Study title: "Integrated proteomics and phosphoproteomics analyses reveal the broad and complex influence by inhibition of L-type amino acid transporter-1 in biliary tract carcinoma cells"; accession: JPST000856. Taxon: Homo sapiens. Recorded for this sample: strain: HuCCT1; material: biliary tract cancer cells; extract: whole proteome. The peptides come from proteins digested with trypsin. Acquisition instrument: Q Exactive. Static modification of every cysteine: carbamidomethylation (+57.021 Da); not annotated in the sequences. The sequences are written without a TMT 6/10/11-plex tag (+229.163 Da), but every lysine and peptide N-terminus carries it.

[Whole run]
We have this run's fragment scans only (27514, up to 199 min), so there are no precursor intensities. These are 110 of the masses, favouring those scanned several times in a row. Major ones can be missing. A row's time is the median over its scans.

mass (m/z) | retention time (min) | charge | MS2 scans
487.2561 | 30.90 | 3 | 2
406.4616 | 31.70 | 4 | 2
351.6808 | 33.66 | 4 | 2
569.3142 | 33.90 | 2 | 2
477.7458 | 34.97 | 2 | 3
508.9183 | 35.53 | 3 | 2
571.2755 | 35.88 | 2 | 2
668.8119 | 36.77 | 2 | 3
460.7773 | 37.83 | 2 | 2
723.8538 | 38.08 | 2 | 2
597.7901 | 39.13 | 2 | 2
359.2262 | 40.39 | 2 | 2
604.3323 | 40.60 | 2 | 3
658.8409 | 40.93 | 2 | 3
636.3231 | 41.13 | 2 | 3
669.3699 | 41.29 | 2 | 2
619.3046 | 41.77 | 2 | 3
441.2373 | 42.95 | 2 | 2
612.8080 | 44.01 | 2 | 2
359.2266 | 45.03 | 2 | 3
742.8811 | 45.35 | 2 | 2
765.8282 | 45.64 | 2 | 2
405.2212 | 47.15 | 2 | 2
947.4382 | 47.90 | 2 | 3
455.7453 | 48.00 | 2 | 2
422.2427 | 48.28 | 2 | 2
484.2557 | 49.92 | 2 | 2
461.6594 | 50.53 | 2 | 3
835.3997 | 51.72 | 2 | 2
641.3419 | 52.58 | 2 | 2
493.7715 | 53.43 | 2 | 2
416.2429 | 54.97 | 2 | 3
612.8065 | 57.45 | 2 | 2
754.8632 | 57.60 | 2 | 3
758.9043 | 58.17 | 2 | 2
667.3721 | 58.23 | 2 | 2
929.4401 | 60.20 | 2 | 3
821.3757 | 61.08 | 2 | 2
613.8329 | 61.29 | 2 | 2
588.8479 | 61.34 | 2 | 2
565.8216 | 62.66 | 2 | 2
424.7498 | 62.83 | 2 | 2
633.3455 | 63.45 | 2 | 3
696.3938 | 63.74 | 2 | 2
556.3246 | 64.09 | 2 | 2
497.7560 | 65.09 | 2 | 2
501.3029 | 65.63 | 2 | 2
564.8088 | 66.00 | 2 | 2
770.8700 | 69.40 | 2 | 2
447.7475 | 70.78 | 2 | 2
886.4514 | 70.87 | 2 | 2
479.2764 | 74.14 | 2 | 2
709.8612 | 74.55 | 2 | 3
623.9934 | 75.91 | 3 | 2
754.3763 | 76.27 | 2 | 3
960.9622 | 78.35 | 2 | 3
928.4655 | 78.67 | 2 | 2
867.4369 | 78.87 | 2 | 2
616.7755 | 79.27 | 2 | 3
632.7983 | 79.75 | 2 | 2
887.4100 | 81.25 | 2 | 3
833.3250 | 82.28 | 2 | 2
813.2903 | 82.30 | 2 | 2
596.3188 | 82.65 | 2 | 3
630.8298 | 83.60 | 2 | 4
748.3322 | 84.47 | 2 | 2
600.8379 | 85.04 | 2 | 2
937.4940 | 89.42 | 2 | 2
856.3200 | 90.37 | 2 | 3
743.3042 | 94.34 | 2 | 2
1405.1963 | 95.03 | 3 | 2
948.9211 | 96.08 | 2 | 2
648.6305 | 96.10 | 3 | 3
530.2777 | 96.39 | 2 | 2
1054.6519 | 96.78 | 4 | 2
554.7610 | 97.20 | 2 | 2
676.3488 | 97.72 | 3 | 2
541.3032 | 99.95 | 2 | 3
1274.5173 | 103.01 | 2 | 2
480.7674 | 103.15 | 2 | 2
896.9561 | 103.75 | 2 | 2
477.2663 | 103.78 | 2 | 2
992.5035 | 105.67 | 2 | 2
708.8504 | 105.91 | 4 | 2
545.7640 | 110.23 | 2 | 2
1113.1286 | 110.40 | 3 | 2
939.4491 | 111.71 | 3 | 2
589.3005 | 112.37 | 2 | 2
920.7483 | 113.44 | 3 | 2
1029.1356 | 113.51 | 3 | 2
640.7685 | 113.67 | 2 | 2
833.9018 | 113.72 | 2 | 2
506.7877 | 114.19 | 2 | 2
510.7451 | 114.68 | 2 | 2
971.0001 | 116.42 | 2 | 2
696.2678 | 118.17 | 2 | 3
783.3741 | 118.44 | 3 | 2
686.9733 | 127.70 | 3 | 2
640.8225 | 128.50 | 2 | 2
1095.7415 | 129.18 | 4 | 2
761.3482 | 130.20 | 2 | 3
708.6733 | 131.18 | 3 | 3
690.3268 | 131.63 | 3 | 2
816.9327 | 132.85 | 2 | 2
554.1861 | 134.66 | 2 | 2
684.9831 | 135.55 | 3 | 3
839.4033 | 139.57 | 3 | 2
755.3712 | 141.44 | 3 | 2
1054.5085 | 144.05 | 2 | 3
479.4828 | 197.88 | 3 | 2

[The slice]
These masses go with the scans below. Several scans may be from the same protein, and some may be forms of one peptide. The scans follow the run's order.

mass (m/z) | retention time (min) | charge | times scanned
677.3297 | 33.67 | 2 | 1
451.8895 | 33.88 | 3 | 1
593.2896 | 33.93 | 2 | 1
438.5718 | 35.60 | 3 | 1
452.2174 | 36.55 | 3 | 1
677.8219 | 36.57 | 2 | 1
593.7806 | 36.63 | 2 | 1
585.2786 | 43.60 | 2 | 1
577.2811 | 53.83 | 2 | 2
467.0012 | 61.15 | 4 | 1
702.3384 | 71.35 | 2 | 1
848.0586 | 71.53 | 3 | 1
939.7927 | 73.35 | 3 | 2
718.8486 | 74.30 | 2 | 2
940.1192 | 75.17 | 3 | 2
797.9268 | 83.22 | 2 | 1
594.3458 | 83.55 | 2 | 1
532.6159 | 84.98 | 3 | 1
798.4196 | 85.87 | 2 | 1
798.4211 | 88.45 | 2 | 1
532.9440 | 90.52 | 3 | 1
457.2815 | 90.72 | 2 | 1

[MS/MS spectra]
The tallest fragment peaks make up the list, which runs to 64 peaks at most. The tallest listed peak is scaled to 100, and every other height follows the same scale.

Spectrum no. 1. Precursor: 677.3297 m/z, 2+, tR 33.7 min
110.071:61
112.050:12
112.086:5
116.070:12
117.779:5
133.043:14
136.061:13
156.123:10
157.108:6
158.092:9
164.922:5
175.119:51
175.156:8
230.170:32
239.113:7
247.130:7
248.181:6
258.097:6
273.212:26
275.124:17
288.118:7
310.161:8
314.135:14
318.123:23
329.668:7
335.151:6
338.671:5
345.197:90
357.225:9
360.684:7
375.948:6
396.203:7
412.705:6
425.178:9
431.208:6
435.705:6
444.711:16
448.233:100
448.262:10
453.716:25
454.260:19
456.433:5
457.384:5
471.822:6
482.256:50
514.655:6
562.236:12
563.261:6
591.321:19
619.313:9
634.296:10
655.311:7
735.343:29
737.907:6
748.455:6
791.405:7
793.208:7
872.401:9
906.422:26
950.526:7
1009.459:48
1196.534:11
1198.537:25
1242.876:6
Shortlist: {"DHHTADLCR": "99%"}
From: Protein-glutamine gamma-glutamyltransferase 2 (TGM2, P21980)
Peak identities: 175.12 = y1, 335.15 = y2, 448.23 = y3, 563.26 = y4, 634.30 = y5, 735.34 = y6, 872.40 = y7, 1009.46 = y8, 345.20 = b1, 482.26 = b2, 619.31 = b3, 360.68 = b4^2, 791.41 = b5, 396.20 = b5^2, 906.42 = b6, 453.72 = b6^2, 157.11 = y1-18, 158.09 = y1-17, 318.12 = y2-17, 431.21 = y3-17, 444.71 = b6-18^2, 454.26 = a2, 591.32 = a3, 239.11 = int. HT, 247.13 = int. HH-28, 275.12 = int. HH, 288.12 = int. TAD, 425.18 = int. HTAD, 110.07 = imm. H, 112.09 = imm. R-17, 133.04 = imm. C(cam), 230.17 = tag ion

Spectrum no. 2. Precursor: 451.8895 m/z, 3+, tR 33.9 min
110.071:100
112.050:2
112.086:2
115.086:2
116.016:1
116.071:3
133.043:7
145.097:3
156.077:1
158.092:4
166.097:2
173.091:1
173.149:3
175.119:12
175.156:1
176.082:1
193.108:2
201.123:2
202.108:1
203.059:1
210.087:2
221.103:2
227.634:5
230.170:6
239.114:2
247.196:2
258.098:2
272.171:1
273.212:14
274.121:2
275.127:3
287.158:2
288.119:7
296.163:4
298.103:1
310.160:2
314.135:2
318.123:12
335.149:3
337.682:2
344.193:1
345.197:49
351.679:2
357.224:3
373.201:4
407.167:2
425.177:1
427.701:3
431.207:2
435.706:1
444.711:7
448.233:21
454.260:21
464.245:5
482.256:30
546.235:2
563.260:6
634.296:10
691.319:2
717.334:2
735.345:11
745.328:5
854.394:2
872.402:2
Same neutral mass as scan 1, in a different charge state and at about the same time. Shared peaks include that scan's b2, y1, y2, y3, y4, y5, y6 and y7.
Shortlist: {"DHHTADLCR": "99%"}
From: Protein-glutamine gamma-glutamyltransferase 2 (TGM2, P21980)
Peak identities: 175.12 = y1, 335.15 = y2, 448.23 = y3, 563.26 = y4, 634.30 = y5, 735.35 = y6, 872.40 = y7, 345.20 = b1, 482.26 = b2, 310.16 = b3^2, 158.09 = y1-17, 318.12 = y2-17, 431.21 = y3-17, 546.24 = y4-17, 717.33 = y6-18, 854.39 = y7-18, 427.70 = y7-18^2, 464.25 = b2-18, 351.68 = b4-18^2, 444.71 = b6-18^2, 454.26 = a2, 145.10 = int. TA-28, 173.09 = int. TA, 221.10 = int. HT-18, 239.11 = int. HT, 274.12 = int. LC, 275.13 = int. HH, 288.12 = int. TAD, 425.18 = int. HTAD, 110.07 = imm. H, 112.09 = imm. R-17, 133.04 = imm. C(cam), 230.17 = tag ion

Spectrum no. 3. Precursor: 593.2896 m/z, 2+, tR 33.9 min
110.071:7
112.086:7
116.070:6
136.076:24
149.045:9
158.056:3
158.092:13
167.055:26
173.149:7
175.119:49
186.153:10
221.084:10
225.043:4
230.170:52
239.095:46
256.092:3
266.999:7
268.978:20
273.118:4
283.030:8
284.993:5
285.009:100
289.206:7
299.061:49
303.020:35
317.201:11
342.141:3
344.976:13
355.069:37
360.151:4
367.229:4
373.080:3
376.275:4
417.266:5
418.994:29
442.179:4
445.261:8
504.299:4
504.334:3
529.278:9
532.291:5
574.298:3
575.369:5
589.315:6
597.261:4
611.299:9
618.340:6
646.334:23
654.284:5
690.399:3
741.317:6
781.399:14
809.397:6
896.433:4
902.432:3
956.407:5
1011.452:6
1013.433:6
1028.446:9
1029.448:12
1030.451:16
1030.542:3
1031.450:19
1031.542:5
Shortlist: {"SQSGGYSDR": "99%"}
From: Cold-inducible RNA-binding protein (CIRBP, Q14011)
Peak identities: 175.12 = y1, 597.26 = y5, 654.28 = y6, 741.32 = y7, 317.20 = b1, 445.26 = b2, 532.29 = b3, 589.32 = b4, 646.33 = b5, 809.40 = b6, 896.43 = b7, 1011.45 = b8, 158.09 = y1-17, 273.12 = y2-17, 360.15 = y3-17, 289.21 = a1, 417.27 = a2, 504.30 = a3, 618.34 = a5, 781.40 = a6, 112.09 = imm. R-17, 136.08 = imm. Y, 230.17 = tag ion

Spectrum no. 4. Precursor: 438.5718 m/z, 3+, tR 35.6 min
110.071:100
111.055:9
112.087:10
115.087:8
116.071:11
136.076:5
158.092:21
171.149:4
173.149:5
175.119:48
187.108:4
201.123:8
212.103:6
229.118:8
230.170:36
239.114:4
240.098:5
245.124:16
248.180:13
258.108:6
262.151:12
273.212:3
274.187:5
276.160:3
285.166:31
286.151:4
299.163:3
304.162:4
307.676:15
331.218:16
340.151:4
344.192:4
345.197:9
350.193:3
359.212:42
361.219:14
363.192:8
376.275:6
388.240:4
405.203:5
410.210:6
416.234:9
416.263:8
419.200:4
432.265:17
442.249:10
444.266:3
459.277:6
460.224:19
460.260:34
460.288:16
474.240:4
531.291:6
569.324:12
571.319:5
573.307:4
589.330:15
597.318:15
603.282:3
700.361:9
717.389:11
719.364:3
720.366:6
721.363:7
Shortlist: {"ETHQQ(+0.98)VVSR": "99%"}
From: Na(+)/H(+) exchange regulatory cofactor NHE-RF1 (NHERF1, O14745)
Peak identities: 175.12 = y1, 262.15 = y2, 361.22 = y3, 460.29 = y4, 589.33 = y5, 717.39 = y6, 359.21 = b1, 460.26 = b2, 597.32 = b3, 299.16 = b3^2, 363.19 = b4^2, 158.09 = y1-17, 245.12 = y2-17, 344.19 = y3-17, 571.32 = y5-18, 700.36 = y6-17, 350.19 = y6-18^2, 442.25 = b2-18, 419.20 = b5-17^2, 331.22 = a1, 432.27 = a2, 569.32 = a3, 187.11 = int. VS, 201.12 = int. Q(+0.98)V-28, 229.12 = int. Q(+0.98)V, 239.11 = int. TH, 258.11 = int. QQ(+0.98), 110.07 = imm. H, 112.09 = imm. R-17, 230.17 = tag ion

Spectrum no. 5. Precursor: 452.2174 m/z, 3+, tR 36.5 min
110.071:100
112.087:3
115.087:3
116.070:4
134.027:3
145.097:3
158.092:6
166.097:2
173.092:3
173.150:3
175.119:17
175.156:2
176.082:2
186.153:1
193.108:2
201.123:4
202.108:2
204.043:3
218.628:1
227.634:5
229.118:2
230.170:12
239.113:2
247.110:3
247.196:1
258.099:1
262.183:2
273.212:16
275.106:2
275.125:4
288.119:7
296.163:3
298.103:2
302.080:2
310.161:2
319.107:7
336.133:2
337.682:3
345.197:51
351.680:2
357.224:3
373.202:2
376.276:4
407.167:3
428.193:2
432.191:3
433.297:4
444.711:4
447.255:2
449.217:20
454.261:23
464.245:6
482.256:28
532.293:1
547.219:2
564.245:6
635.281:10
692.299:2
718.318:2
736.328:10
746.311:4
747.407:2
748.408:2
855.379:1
Shortlist: none found

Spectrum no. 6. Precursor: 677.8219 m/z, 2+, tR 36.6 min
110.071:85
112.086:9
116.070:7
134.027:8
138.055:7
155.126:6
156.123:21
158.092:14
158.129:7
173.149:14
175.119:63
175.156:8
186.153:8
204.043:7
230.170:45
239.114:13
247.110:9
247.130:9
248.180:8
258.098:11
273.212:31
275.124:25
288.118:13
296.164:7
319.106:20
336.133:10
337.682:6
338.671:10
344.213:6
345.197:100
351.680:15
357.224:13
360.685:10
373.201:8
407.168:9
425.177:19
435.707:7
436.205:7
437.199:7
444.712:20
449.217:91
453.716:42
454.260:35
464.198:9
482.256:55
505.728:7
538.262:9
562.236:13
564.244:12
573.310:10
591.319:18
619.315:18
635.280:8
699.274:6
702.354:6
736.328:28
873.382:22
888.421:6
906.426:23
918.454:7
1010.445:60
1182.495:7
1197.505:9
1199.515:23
Shortlist: no confident match

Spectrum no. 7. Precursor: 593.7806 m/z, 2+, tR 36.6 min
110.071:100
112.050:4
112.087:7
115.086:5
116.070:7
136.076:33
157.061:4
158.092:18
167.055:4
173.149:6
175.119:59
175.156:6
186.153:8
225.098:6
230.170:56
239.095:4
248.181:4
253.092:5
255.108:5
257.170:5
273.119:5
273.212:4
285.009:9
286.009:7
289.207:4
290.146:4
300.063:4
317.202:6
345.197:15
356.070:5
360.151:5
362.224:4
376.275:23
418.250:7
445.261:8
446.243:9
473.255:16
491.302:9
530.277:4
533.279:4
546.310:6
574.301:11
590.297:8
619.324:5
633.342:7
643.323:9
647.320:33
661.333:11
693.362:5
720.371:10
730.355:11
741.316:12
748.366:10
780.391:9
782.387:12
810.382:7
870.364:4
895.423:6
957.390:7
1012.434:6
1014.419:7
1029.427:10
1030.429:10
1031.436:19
Compared with scan 3, this peptide measures about 0.98 Da heavier. Recurring here: scan 3's b1, y1 and y7. Moved by the same mass: that scan's b2 to 446.24, b3 to 533.28, b4 to 590.30, b5 to 647.32, b6 to 810.38.
Shortlist: {"SQ(+0.98)SGGYSDR": "99%"}
From: Cold-inducible RNA-binding protein (CIRBP, Q14011)
Peak identities: 175.12 = y1, 290.15 = y2, 741.32 = y7, 870.36 = y8, 317.20 = b1, 446.24 = b2, 533.28 = b3, 590.30 = b4, 647.32 = b5, 810.38 = b6, 1012.43 = b8, 158.09 = y1-17, 273.12 = y2-17, 360.15 = y3-17, 289.21 = a1, 418.25 = a2, 619.32 = a5, 782.39 = a6, 112.09 = imm. R-17, 136.08 = imm. Y, 230.17 = tag ion

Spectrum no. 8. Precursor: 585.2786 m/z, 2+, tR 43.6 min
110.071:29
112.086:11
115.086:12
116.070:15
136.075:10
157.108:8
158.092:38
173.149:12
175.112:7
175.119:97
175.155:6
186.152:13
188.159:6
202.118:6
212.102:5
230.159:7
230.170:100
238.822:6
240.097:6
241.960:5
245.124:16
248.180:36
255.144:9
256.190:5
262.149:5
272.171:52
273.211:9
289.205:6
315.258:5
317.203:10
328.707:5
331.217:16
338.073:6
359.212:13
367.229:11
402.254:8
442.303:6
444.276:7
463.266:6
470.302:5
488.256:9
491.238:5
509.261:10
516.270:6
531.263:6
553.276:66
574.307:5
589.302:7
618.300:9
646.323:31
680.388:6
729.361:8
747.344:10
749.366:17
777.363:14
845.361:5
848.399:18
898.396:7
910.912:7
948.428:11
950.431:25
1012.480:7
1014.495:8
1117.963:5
Shortlist: {"EETGMAM(+15.99)R": "98%"}
From: Protein-glutamine gamma-glutamyltransferase 2 (TGM2, P21980)
Peak identities: 175.12 = y1, 359.21 = b1, 488.26 = b2, 589.30 = b3, 646.32 = b4, 777.36 = b5, 848.40 = b6, 157.11 = y1-18, 158.09 = y1-17, 618.30 = y6-64, 747.34 = y7-64, 331.22 = a1, 749.37 = a5, 553.28 = parent-64^2, 112.09 = imm. R-17, 230.17 = tag ion

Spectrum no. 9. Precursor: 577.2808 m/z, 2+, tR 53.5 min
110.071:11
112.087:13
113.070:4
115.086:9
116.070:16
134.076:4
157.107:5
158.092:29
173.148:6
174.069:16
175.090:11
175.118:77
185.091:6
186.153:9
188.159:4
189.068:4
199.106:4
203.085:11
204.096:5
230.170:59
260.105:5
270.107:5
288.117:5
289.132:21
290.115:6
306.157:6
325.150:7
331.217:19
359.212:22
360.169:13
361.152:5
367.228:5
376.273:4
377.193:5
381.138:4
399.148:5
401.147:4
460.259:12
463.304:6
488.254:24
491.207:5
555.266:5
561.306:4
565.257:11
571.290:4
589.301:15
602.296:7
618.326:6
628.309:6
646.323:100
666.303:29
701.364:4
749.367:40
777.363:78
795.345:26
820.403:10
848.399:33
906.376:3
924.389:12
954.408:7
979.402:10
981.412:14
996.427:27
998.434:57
Compared with scan 8, the neutral mass is about 16.00 Da lighter. Recurring here: scan 8's b1, b2, b3, b4, b5, b6 and y1.
Shortlist: {"EETGMAMR": "99%"}
From: Protein-glutamine gamma-glutamyltransferase 2 (TGM2, P21980)
Peak identities: 175.12 = y1, 306.16 = y2, 377.19 = y3, 565.26 = y5, 666.30 = y6, 795.35 = y7, 359.21 = b1, 488.25 = b2, 589.30 = b3, 646.32 = b4, 777.36 = b5, 848.40 = b6, 157.11 = y1-18, 158.09 = y1-17, 289.13 = y2-17, 360.17 = y3-17, 491.21 = y4-17, 571.29 = b3-18, 628.31 = b4-18, 331.22 = a1, 460.26 = a2, 561.31 = a3, 618.33 = a4, 749.37 = a5, 820.40 = a6, 175.09 = int. MA-28, 189.07 = int. GM, 203.09 = int. MA, 260.11 = int. GMA, 270.11 = int. ETG-18, 288.12 = int. ETG, 290.12 = int. TGM, 361.15 = int. TGMA, 112.09 = imm. R-17, 230.17 = tag ion

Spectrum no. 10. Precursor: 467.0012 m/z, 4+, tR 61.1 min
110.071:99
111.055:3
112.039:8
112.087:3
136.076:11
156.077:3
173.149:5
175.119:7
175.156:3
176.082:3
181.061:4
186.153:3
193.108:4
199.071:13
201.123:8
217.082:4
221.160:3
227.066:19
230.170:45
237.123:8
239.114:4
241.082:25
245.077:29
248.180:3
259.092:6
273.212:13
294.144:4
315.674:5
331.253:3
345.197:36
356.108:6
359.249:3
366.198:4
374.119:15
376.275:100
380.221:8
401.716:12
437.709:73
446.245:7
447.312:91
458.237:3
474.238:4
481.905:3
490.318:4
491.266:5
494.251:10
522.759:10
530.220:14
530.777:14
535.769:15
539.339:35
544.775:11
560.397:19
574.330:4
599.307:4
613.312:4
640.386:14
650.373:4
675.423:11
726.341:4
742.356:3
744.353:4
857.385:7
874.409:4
Shortlist: {"DEREDITHTYK": "99%"}
From: Protein-glutamine gamma-glutamyltransferase 2 (TGM2, P21980)
Peak identities: 376.28 = y1, 539.34 = y2, 640.39 = y3, 345.20 = b1, 474.24 = b2, 315.67 = b3^2, 874.41 = b5, 437.71 = b5^2, 494.25 = b6^2, 544.78 = b7^2, 359.25 = y1-17, 380.22 = y4-18^2, 742.36 = b4-17, 857.39 = b5-17, 535.77 = b7-18^2, 446.25 = a2, 217.08 = int. ED-28, 227.07 = int. ED-18, 239.11 = int. TH, 245.08 = int. ED, 530.22 = int. ERED, 110.07 = imm. H, 112.09 = imm. R-17, 136.08 = imm. Y, 230.17 = tag ion

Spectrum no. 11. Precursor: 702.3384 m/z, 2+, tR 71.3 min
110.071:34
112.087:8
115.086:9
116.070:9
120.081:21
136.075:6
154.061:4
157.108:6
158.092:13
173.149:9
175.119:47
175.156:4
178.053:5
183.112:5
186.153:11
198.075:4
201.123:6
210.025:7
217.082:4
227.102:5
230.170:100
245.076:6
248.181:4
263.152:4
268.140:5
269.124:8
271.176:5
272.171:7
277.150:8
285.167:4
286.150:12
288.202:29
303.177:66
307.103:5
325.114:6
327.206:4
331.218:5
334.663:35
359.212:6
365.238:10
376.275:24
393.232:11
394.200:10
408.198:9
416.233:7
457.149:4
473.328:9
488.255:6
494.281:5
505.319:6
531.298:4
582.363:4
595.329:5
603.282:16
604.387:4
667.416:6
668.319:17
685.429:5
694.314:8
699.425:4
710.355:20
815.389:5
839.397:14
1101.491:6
Shortlist: {"YTTDEFDQR": "99%"}
From: Neurofibromin (NF1, P21359)
Peak identities: 175.12 = y1, 303.18 = y2, 694.31 = y5, 393.23 = b1, 494.28 = b2, 595.33 = b3, 710.36 = b4, 839.40 = b5, 1101.49 = b7, 157.11 = y1-18, 158.09 = y1-17, 285.17 = y2-18, 286.15 = y2-17, 365.24 = a1, 112.09 = imm. R-17, 120.08 = imm. F, 136.08 = imm. Y, 230.17 = tag ion

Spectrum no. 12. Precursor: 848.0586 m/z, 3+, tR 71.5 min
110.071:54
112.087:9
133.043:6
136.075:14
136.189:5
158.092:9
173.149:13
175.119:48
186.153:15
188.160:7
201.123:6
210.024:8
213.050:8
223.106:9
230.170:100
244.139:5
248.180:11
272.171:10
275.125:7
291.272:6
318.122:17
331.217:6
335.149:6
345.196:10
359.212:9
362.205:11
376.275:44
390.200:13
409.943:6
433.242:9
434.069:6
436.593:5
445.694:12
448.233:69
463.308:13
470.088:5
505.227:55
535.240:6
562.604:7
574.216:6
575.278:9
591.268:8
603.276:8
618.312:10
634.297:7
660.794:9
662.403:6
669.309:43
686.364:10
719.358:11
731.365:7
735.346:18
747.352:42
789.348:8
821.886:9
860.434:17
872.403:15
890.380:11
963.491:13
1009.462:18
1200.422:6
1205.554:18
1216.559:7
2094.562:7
Relative to scan 2, the neutral mass is about 1188.51 Da heavier. The peaks in common include that scan's y1, y2, y3, y5, y6 and y7.
Shortlist: {"CDLELETN(+0.98)GRDHHTADLCR": "90%"}
From: Protein-glutamine gamma-glutamyltransferase 2 (TGM2, P21980)
Peak identities: 175.12 = y1, 335.15 = y2, 448.23 = y3, 634.30 = y5, 735.35 = y6, 872.40 = y7, 1009.46 = y8, 669.31 = y11^2, 390.20 = b1, 505.23 = b2, 618.31 = b3, 747.35 = b4, 860.43 = b5, 1205.55 = b8, 158.09 = y1-17, 318.12 = y2-17, 660.79 = y11-17^2, 362.21 = a1, 719.36 = a4, 275.13 = int. HH, 110.07 = imm. H, 112.09 = imm. R-17, 133.04 = imm. C(cam), 230.17 = tag ion

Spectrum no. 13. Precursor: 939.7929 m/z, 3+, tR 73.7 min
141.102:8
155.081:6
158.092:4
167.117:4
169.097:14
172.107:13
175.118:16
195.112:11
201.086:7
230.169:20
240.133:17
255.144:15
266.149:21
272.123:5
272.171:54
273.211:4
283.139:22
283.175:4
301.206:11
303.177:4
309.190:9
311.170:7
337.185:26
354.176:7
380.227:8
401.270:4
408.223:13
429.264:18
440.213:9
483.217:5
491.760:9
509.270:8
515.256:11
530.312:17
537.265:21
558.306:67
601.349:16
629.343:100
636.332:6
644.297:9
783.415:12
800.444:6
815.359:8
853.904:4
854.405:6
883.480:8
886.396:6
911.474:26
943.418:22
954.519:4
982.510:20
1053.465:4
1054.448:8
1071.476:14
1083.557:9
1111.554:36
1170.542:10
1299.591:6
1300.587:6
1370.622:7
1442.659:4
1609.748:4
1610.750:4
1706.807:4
Shortlist: {"AQEAPGQAEPPAAAEVQGAGNENEPR": "99%"}
From: Na(+)/H(+) exchange regulatory cofactor NHE-RF1 (NHERF1, O14745)
Peak identities: 175.12 = y1, 272.17 = y2, 515.26 = y4, 644.30 = y5, 815.36 = y7, 886.40 = y8, 943.42 = y9, 1071.48 = y10, 1170.54 = y11, 1299.59 = y12, 1370.62 = y13, 1609.75 = y16, 1706.81 = y17, 853.90 = y17^2, 301.21 = b1, 429.26 = b2, 558.31 = b3, 629.34 = b4, 783.42 = b6, 911.47 = b7, 982.51 = b8, 1111.55 = b9, 158.09 = y1-17, 255.14 = y2-17, 1053.47 = y10-18, 1054.45 = y10-17, 273.21 = a1, 401.27 = a2, 530.31 = a3, 601.35 = a4, 883.48 = a7, 954.52 = a8, 1083.56 = a9, 141.10 = int. AP-28, 155.08 = int. PG, 167.12 = int. PP-28, 169.10 = int. AP, 195.11 = int. PP, 201.09 = int. EA, 240.13 = int. PAA, 266.15 = int. PPA, 272.12 = int. AAE, 283.14 = int. PGQ, 311.17 = int. PAAA, 337.19 = int. PPAA, 354.18 = int. APGQ, 408.22 = int. PPAAA, 440.21 = int. PAAAE, 483.22 = int. PGQAE, 537.27 = int. PPAAAE, 230.17 = tag ion, 854.41 = y17^2 M+1, 1300.59 = y12 M+1, 1610.75 = y16 M+1

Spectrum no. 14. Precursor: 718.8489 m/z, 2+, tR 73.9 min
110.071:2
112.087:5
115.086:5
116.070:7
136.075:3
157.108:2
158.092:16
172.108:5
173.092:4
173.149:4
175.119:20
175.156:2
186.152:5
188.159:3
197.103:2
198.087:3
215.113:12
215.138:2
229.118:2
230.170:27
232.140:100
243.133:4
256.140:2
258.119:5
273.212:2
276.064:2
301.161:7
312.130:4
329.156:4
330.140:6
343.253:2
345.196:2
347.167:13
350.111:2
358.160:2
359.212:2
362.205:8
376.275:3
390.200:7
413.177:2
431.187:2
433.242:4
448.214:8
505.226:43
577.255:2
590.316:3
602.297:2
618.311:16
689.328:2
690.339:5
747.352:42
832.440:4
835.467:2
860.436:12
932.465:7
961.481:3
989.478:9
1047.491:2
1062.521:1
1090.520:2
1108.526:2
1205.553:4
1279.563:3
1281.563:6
Relative to scan 12, this peptide measures about 1105.47 Da lighter. The peaks in common include that scan's b1, b2, b3, b4, b5, b8 and y1.
Shortlist: {"CDLELETN(+0.98)GR": "99%"}
From: Protein-glutamine gamma-glutamyltransferase 2 (TGM2, P21980)
Peak identities: 175.12 = y1, 232.14 = y2, 347.17 = y3, 448.21 = y4, 577.26 = y5, 690.34 = y6, 932.47 = y8, 1047.49 = y9, 390.20 = b1, 505.23 = b2, 618.31 = b3, 747.35 = b4, 860.44 = b5, 989.48 = b6, 1090.52 = b7, 1205.55 = b8, 157.11 = y1-18, 158.09 = y1-17, 215.11 = y2-17, 329.16 = y3-18, 330.14 = y3-17, 431.19 = y4-17, 362.21 = a1, 590.32 = a3, 832.44 = a5, 961.48 = a6, 215.14 = int. LE-28, 229.12 = int. DL, 243.13 = int. LE, 358.16 = int. DLE, 112.09 = imm. R-17, 230.17 = tag ion

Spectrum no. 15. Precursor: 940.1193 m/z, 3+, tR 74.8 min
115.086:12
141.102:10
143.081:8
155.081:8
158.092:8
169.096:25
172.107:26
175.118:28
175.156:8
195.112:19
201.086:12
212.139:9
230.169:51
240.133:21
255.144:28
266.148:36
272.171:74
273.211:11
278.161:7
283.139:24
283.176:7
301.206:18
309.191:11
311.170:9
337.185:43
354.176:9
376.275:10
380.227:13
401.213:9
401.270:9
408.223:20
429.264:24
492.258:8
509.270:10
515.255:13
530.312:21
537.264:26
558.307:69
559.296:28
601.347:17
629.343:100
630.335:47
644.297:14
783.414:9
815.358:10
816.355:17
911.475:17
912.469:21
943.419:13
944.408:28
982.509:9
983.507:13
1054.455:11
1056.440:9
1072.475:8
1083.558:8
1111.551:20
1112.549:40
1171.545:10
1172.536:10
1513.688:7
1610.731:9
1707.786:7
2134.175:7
Against scan 13, the neutral mass is about 0.98 Da heavier. Recurring here: scan 13's b8, b9, y1, y2, y4, y5, y7 and y9. Shifted by that mass: scan 13's y16 to 1610.73, y17 to 1707.79.
Shortlist: {"AQEAPGQAEPPAAAEVQ(+0.98)GAGNENEPR": "70%", "AQEAPGQAEPPAAAEVQGAGN(+0.98)ENEPR": "30%"}
Positional isomers that this scan does not fully resolve.
From: Na(+)/H(+) exchange regulatory cofactor NHE-RF1 (NHERF1, O14745)
Peak identities, taking the likeliest candidate: 175.12 = y1, 272.17 = y2, 401.21 = y3, 515.26 = y4, 644.30 = y5, 815.36 = y7, 943.42 = y9, 1513.69 = y15, 1610.73 = y16, 1707.79 = y17, 301.21 = b1, 429.26 = b2, 558.31 = b3, 629.34 = b4, 783.41 = b6, 911.48 = b7, 982.51 = b8, 1111.55 = b9, 158.09 = y1-17, 255.14 = y2-17, 1054.46 = y10-18, 273.21 = a1, 401.27 = a2, 530.31 = a3, 601.35 = a4, 1083.56 = a9, 115.09 = int. AA-28, 141.10 = int. AP-28, 143.08 = int. AA, 155.08 = int. PG, 169.10 = int. AP, 195.11 = int. PP, 201.09 = int. EA, 240.13 = int. PAA, 266.15 = int. PPA, 283.14 = int. PGQ, 311.17 = int. PAAA, 337.19 = int. PPAA, 354.18 = int. APGQ, 408.22 = int. PPAAA, 537.26 = int. PPAAAE, 230.17 = tag ion

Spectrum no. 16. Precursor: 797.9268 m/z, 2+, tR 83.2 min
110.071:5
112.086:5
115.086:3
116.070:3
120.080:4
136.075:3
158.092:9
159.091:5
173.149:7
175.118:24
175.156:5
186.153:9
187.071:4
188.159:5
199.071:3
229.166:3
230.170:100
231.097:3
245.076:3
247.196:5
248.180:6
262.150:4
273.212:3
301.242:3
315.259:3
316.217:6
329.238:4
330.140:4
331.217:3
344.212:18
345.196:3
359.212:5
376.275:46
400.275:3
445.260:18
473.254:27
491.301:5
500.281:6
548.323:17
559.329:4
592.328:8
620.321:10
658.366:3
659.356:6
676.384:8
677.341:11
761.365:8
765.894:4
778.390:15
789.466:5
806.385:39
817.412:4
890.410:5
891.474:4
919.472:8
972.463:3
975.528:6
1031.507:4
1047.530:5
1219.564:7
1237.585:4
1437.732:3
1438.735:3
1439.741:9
Shortlist: {"NEFGEIQGDK": "99%"}
From: Protein-glutamine gamma-glutamyltransferase 2 (TGM2, P21980)
Peak identities: 376.28 = y1, 491.30 = y2, 548.32 = y3, 676.38 = y4, 789.47 = y5, 975.53 = y7, 344.21 = b1, 473.25 = b2, 620.32 = b3, 677.34 = b4, 806.39 = b5, 919.47 = b6, 1047.53 = b7, 658.37 = y4-18, 659.36 = y4-17, 316.22 = a1, 445.26 = a2, 592.33 = a3, 778.39 = a5, 891.47 = a6, 187.07 = int. GE, 120.08 = imm. F, 230.17 = tag ion

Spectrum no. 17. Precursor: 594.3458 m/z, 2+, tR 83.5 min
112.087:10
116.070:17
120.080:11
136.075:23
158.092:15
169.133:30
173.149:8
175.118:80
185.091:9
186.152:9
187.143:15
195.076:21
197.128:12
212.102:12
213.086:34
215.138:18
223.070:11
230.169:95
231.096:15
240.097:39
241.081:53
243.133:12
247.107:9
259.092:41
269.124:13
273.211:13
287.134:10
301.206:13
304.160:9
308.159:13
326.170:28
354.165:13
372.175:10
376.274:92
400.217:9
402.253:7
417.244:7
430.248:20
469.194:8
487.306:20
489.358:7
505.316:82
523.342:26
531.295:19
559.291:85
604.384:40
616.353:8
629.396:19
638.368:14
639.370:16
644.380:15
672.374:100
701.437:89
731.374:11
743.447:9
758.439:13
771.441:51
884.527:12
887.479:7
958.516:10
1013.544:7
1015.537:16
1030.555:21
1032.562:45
Shortlist: {"AEELVLER": "99%"}
From: Protein-glutamine gamma-glutamyltransferase 2 (TGM2, P21980)
Peak identities: 175.12 = y1, 304.16 = y2, 417.24 = y3, 629.40 = y5, 758.44 = y6, 887.48 = y7, 301.21 = b1, 430.25 = b2, 559.29 = b3, 672.37 = b4, 771.44 = b5, 884.53 = b6, 158.09 = y1-17, 287.13 = y2-17, 400.22 = y3-17, 273.21 = a1, 402.25 = a2, 531.30 = a3, 644.38 = a4, 743.45 = a5, 354.17 = int. EEL-18, 372.18 = int. EEL, 112.09 = imm. R-17, 230.17 = tag ion

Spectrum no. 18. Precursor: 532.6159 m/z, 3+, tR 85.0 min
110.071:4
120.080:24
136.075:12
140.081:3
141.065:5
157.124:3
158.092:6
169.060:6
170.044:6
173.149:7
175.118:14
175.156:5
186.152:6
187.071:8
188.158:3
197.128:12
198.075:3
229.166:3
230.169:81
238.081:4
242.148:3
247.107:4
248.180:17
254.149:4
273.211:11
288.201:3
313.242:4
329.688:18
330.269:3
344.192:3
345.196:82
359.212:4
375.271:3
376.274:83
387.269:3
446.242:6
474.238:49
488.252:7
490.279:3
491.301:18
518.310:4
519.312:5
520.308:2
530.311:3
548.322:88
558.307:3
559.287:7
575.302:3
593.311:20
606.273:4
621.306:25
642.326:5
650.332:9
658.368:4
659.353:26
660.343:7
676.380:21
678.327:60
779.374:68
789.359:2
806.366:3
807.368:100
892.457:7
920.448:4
Compared with scan 16, the neutral mass is about 0.99 Da heavier. The peaks in common include scan 16's y1, y2, y3 and y4. Moved by the same mass: that scan's b1 to 345.20, b2 to 474.24, b3 to 621.31, b4 to 678.33, b5 to 807.37.
Shortlist: {"N(+0.98)EFGEIQGDK": "99%"}
From: Protein-glutamine gamma-glutamyltransferase 2 (TGM2, P21980)
Peak identities: 376.27 = y1, 491.30 = y2, 548.32 = y3, 676.38 = y4, 345.20 = b1, 474.24 = b2, 621.31 = b3, 678.33 = b4, 807.37 = b5, 920.45 = b6, 530.31 = y3-18, 658.37 = y4-18, 659.35 = y4-17, 329.69 = y4-18^2, 789.36 = b5-18, 446.24 = a2, 593.31 = a3, 650.33 = a4, 779.37 = a5, 892.46 = a6, 169.06 = int. GE-18, 187.07 = int. GE, 242.15 = int. IQ, 120.08 = imm. F, 230.17 = tag ion

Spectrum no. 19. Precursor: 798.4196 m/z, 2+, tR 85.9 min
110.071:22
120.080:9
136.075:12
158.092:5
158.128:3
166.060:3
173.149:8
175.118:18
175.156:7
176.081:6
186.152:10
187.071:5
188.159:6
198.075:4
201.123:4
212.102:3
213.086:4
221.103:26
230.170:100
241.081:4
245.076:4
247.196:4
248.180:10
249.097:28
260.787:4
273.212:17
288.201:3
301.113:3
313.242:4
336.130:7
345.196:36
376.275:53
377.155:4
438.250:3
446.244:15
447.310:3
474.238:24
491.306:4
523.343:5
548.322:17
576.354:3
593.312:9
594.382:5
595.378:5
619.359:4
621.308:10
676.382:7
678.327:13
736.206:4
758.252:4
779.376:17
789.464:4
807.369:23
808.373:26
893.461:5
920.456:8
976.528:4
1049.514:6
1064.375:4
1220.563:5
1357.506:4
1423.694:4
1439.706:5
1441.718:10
Same neutral mass as scan 18, at another charge. Shared peaks include scan 18's b3, b4, b5, b6, y1, y2, y3 and y4.
Shortlist: {"N(+0.98)EFGEIQGDK": "99%"}
From: Protein-glutamine gamma-glutamyltransferase 2 (TGM2, P21980)
Peak identities: 376.28 = y1, 491.31 = y2, 548.32 = y3, 676.38 = y4, 789.46 = y5, 345.20 = b1, 474.24 = b2, 621.31 = b3, 678.33 = b4, 807.37 = b5, 920.46 = b6, 1220.56 = b9, 446.24 = a2, 593.31 = a3, 779.38 = a5, 301.11 = int. QGD, 120.08 = imm. F, 230.17 = tag ion

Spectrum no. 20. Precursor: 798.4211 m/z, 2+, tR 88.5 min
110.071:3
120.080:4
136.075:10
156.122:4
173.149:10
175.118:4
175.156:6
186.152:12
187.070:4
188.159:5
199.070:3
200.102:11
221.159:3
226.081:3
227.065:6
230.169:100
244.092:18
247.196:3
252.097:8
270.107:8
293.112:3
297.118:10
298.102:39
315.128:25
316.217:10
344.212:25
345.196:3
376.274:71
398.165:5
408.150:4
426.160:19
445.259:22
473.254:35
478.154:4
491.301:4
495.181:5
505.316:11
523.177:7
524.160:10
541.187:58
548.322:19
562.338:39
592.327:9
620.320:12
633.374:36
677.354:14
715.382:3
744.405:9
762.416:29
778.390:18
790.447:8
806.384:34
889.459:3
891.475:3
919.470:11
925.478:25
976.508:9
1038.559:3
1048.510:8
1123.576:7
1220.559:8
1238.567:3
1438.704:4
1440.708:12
The same neutral mass as scan 18, in a different charge state, but 3 min later. A modification may sit on another residue here, which would move the fragments between the two sites. Shared peaks include scan 18's y1, y2 and y3.
Shortlist: {"NEFGEIQ(+0.98)GDK": "99%"}
From: Protein-glutamine gamma-glutamyltransferase 2 (TGM2, P21980)
Peak identities: 376.27 = y1, 491.30 = y2, 548.32 = y3, 790.45 = y5, 976.51 = y7, 1123.58 = y8, 344.21 = b1, 473.25 = b2, 620.32 = b3, 806.38 = b5, 919.47 = b6, 1048.51 = b7, 1220.56 = b9, 316.22 = a1, 445.26 = a2, 592.33 = a3, 778.39 = a5, 891.48 = a6, 120.08 = imm. F, 230.17 = tag ion

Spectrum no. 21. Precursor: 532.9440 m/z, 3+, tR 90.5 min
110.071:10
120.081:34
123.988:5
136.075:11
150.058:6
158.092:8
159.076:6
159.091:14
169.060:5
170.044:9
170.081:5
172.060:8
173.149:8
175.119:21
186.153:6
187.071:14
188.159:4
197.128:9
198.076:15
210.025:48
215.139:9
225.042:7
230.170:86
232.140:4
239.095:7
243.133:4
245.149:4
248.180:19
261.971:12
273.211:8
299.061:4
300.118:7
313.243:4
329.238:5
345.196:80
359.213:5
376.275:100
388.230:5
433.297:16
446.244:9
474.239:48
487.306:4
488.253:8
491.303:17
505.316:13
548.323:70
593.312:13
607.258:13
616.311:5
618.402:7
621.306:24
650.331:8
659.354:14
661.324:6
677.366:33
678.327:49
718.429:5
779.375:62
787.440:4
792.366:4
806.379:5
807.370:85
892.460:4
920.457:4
Against scan 20, the neutral mass is about 0.98 Da heavier. Shared peaks include that scan's y1, y2 and y3. Moved by the same mass: scan 20's b1 to 345.20, b2 to 474.24, b3 to 621.31, b5 to 807.37, b6 to 920.46.
Shortlist: {"N(+0.98)EFGEIQ(+0.98)GDK": "99%"}
From: Protein-glutamine gamma-glutamyltransferase 2 (TGM2, P21980)
Peak identities: 376.28 = y1, 491.30 = y2, 548.32 = y3, 677.37 = y4, 345.20 = b1, 474.24 = b2, 621.31 = b3, 678.33 = b4, 807.37 = b5, 920.46 = b6, 659.35 = y4-18, 446.24 = a2, 593.31 = a3, 650.33 = a4, 779.38 = a5, 892.46 = a6, 159.08 = int. GE-28, 169.06 = int. GE-18, 187.07 = int. GE, 215.14 = int. EI-28, 243.13 = int. EI, 120.08 = imm. F, 230.17 = tag ion

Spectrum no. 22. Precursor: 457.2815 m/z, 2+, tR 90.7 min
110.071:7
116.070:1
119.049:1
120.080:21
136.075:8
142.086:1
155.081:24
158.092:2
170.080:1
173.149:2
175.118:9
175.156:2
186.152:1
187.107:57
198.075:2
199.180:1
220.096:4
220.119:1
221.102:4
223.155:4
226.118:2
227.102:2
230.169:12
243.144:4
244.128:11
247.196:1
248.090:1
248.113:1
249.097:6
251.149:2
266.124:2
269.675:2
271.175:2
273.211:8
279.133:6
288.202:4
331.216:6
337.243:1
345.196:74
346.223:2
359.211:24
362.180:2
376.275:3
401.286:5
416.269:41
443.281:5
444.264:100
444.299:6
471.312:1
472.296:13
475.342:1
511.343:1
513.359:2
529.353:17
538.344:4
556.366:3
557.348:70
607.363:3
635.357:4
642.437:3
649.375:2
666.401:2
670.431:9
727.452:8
Shortlist: {"N(+0.98)VIIGPA": "95%"}
From: Protein-glutamine gamma-glutamyltransferase 2 (TGM2, P21980)
Peak identities: 187.11 = y2, 244.13 = y3, 345.20 = b1, 444.26 = b2, 557.35 = b3, 670.43 = b4, 727.45 = b5, 226.12 = y3-18, 416.27 = a2, 529.35 = a3, 642.44 = a4, 155.08 = int. GP, 230.17 = tag ion

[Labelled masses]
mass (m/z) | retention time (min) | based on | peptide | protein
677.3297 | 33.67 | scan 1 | DHHTADLCR | TGM2
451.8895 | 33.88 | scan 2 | DHHTADLCR | TGM2
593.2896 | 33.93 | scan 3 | SQSGGYSDR | CIRBP
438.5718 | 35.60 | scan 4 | ETHQQ(+0.98)VVSR | NHERF1
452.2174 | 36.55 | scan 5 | unknown | -
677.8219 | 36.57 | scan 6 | unknown | -
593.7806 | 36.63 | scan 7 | SQ(+0.98)SGGYSDR | CIRBP
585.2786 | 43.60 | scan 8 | EETGMAM(+15.99)R | TGM2
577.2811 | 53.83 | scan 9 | EETGMAMR | TGM2
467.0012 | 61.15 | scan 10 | DEREDITHTYK | TGM2
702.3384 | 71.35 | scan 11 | YTTDEFDQR | NF1
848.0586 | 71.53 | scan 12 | CDLELETN(+0.98)GRDHHTADLCR | TGM2
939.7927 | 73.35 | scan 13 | AQEAPGQAEPPAAAEVQGAGNENEPR | NHERF1
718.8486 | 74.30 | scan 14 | CDLELETN(+0.98)GR | TGM2
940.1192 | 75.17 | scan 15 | AQEAPGQAEPPAAAEVQ(+0.98)GAGNENEPR (site uncertain) | NHERF1
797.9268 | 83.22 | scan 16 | NEFGEIQGDK | TGM2
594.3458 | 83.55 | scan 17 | AEELVLER | TGM2
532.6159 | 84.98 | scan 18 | N(+0.98)EFGEIQGDK | TGM2
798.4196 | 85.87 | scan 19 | N(+0.98)EFGEIQGDK | TGM2
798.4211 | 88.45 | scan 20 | NEFGEIQ(+0.98)GDK | TGM2
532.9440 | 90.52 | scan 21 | N(+0.98)EFGEIQ(+0.98)GDK | TGM2
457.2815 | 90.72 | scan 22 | N(+0.98)VIIGPA | TGM2

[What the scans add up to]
- Scans 1, 2, 8, 9, 10, 12, 14, 16, 17, 18, 19, 20, 21 and 22: 8 peptides of Protein-glutamine gamma-glutamyltransferase 2 (TGM2, P21980). These scans cover residues 2-28, 318-327, 434-444, 469-476 and 681-687 of its 687 residues.
- Scans 4, 13 and 15: 2 peptides of Na(+)/H(+) exchange regulatory cofactor NHE-RF1 (NHERF1, O14745). These scans cover residues 70-78 and 113-138 of its 358 residues.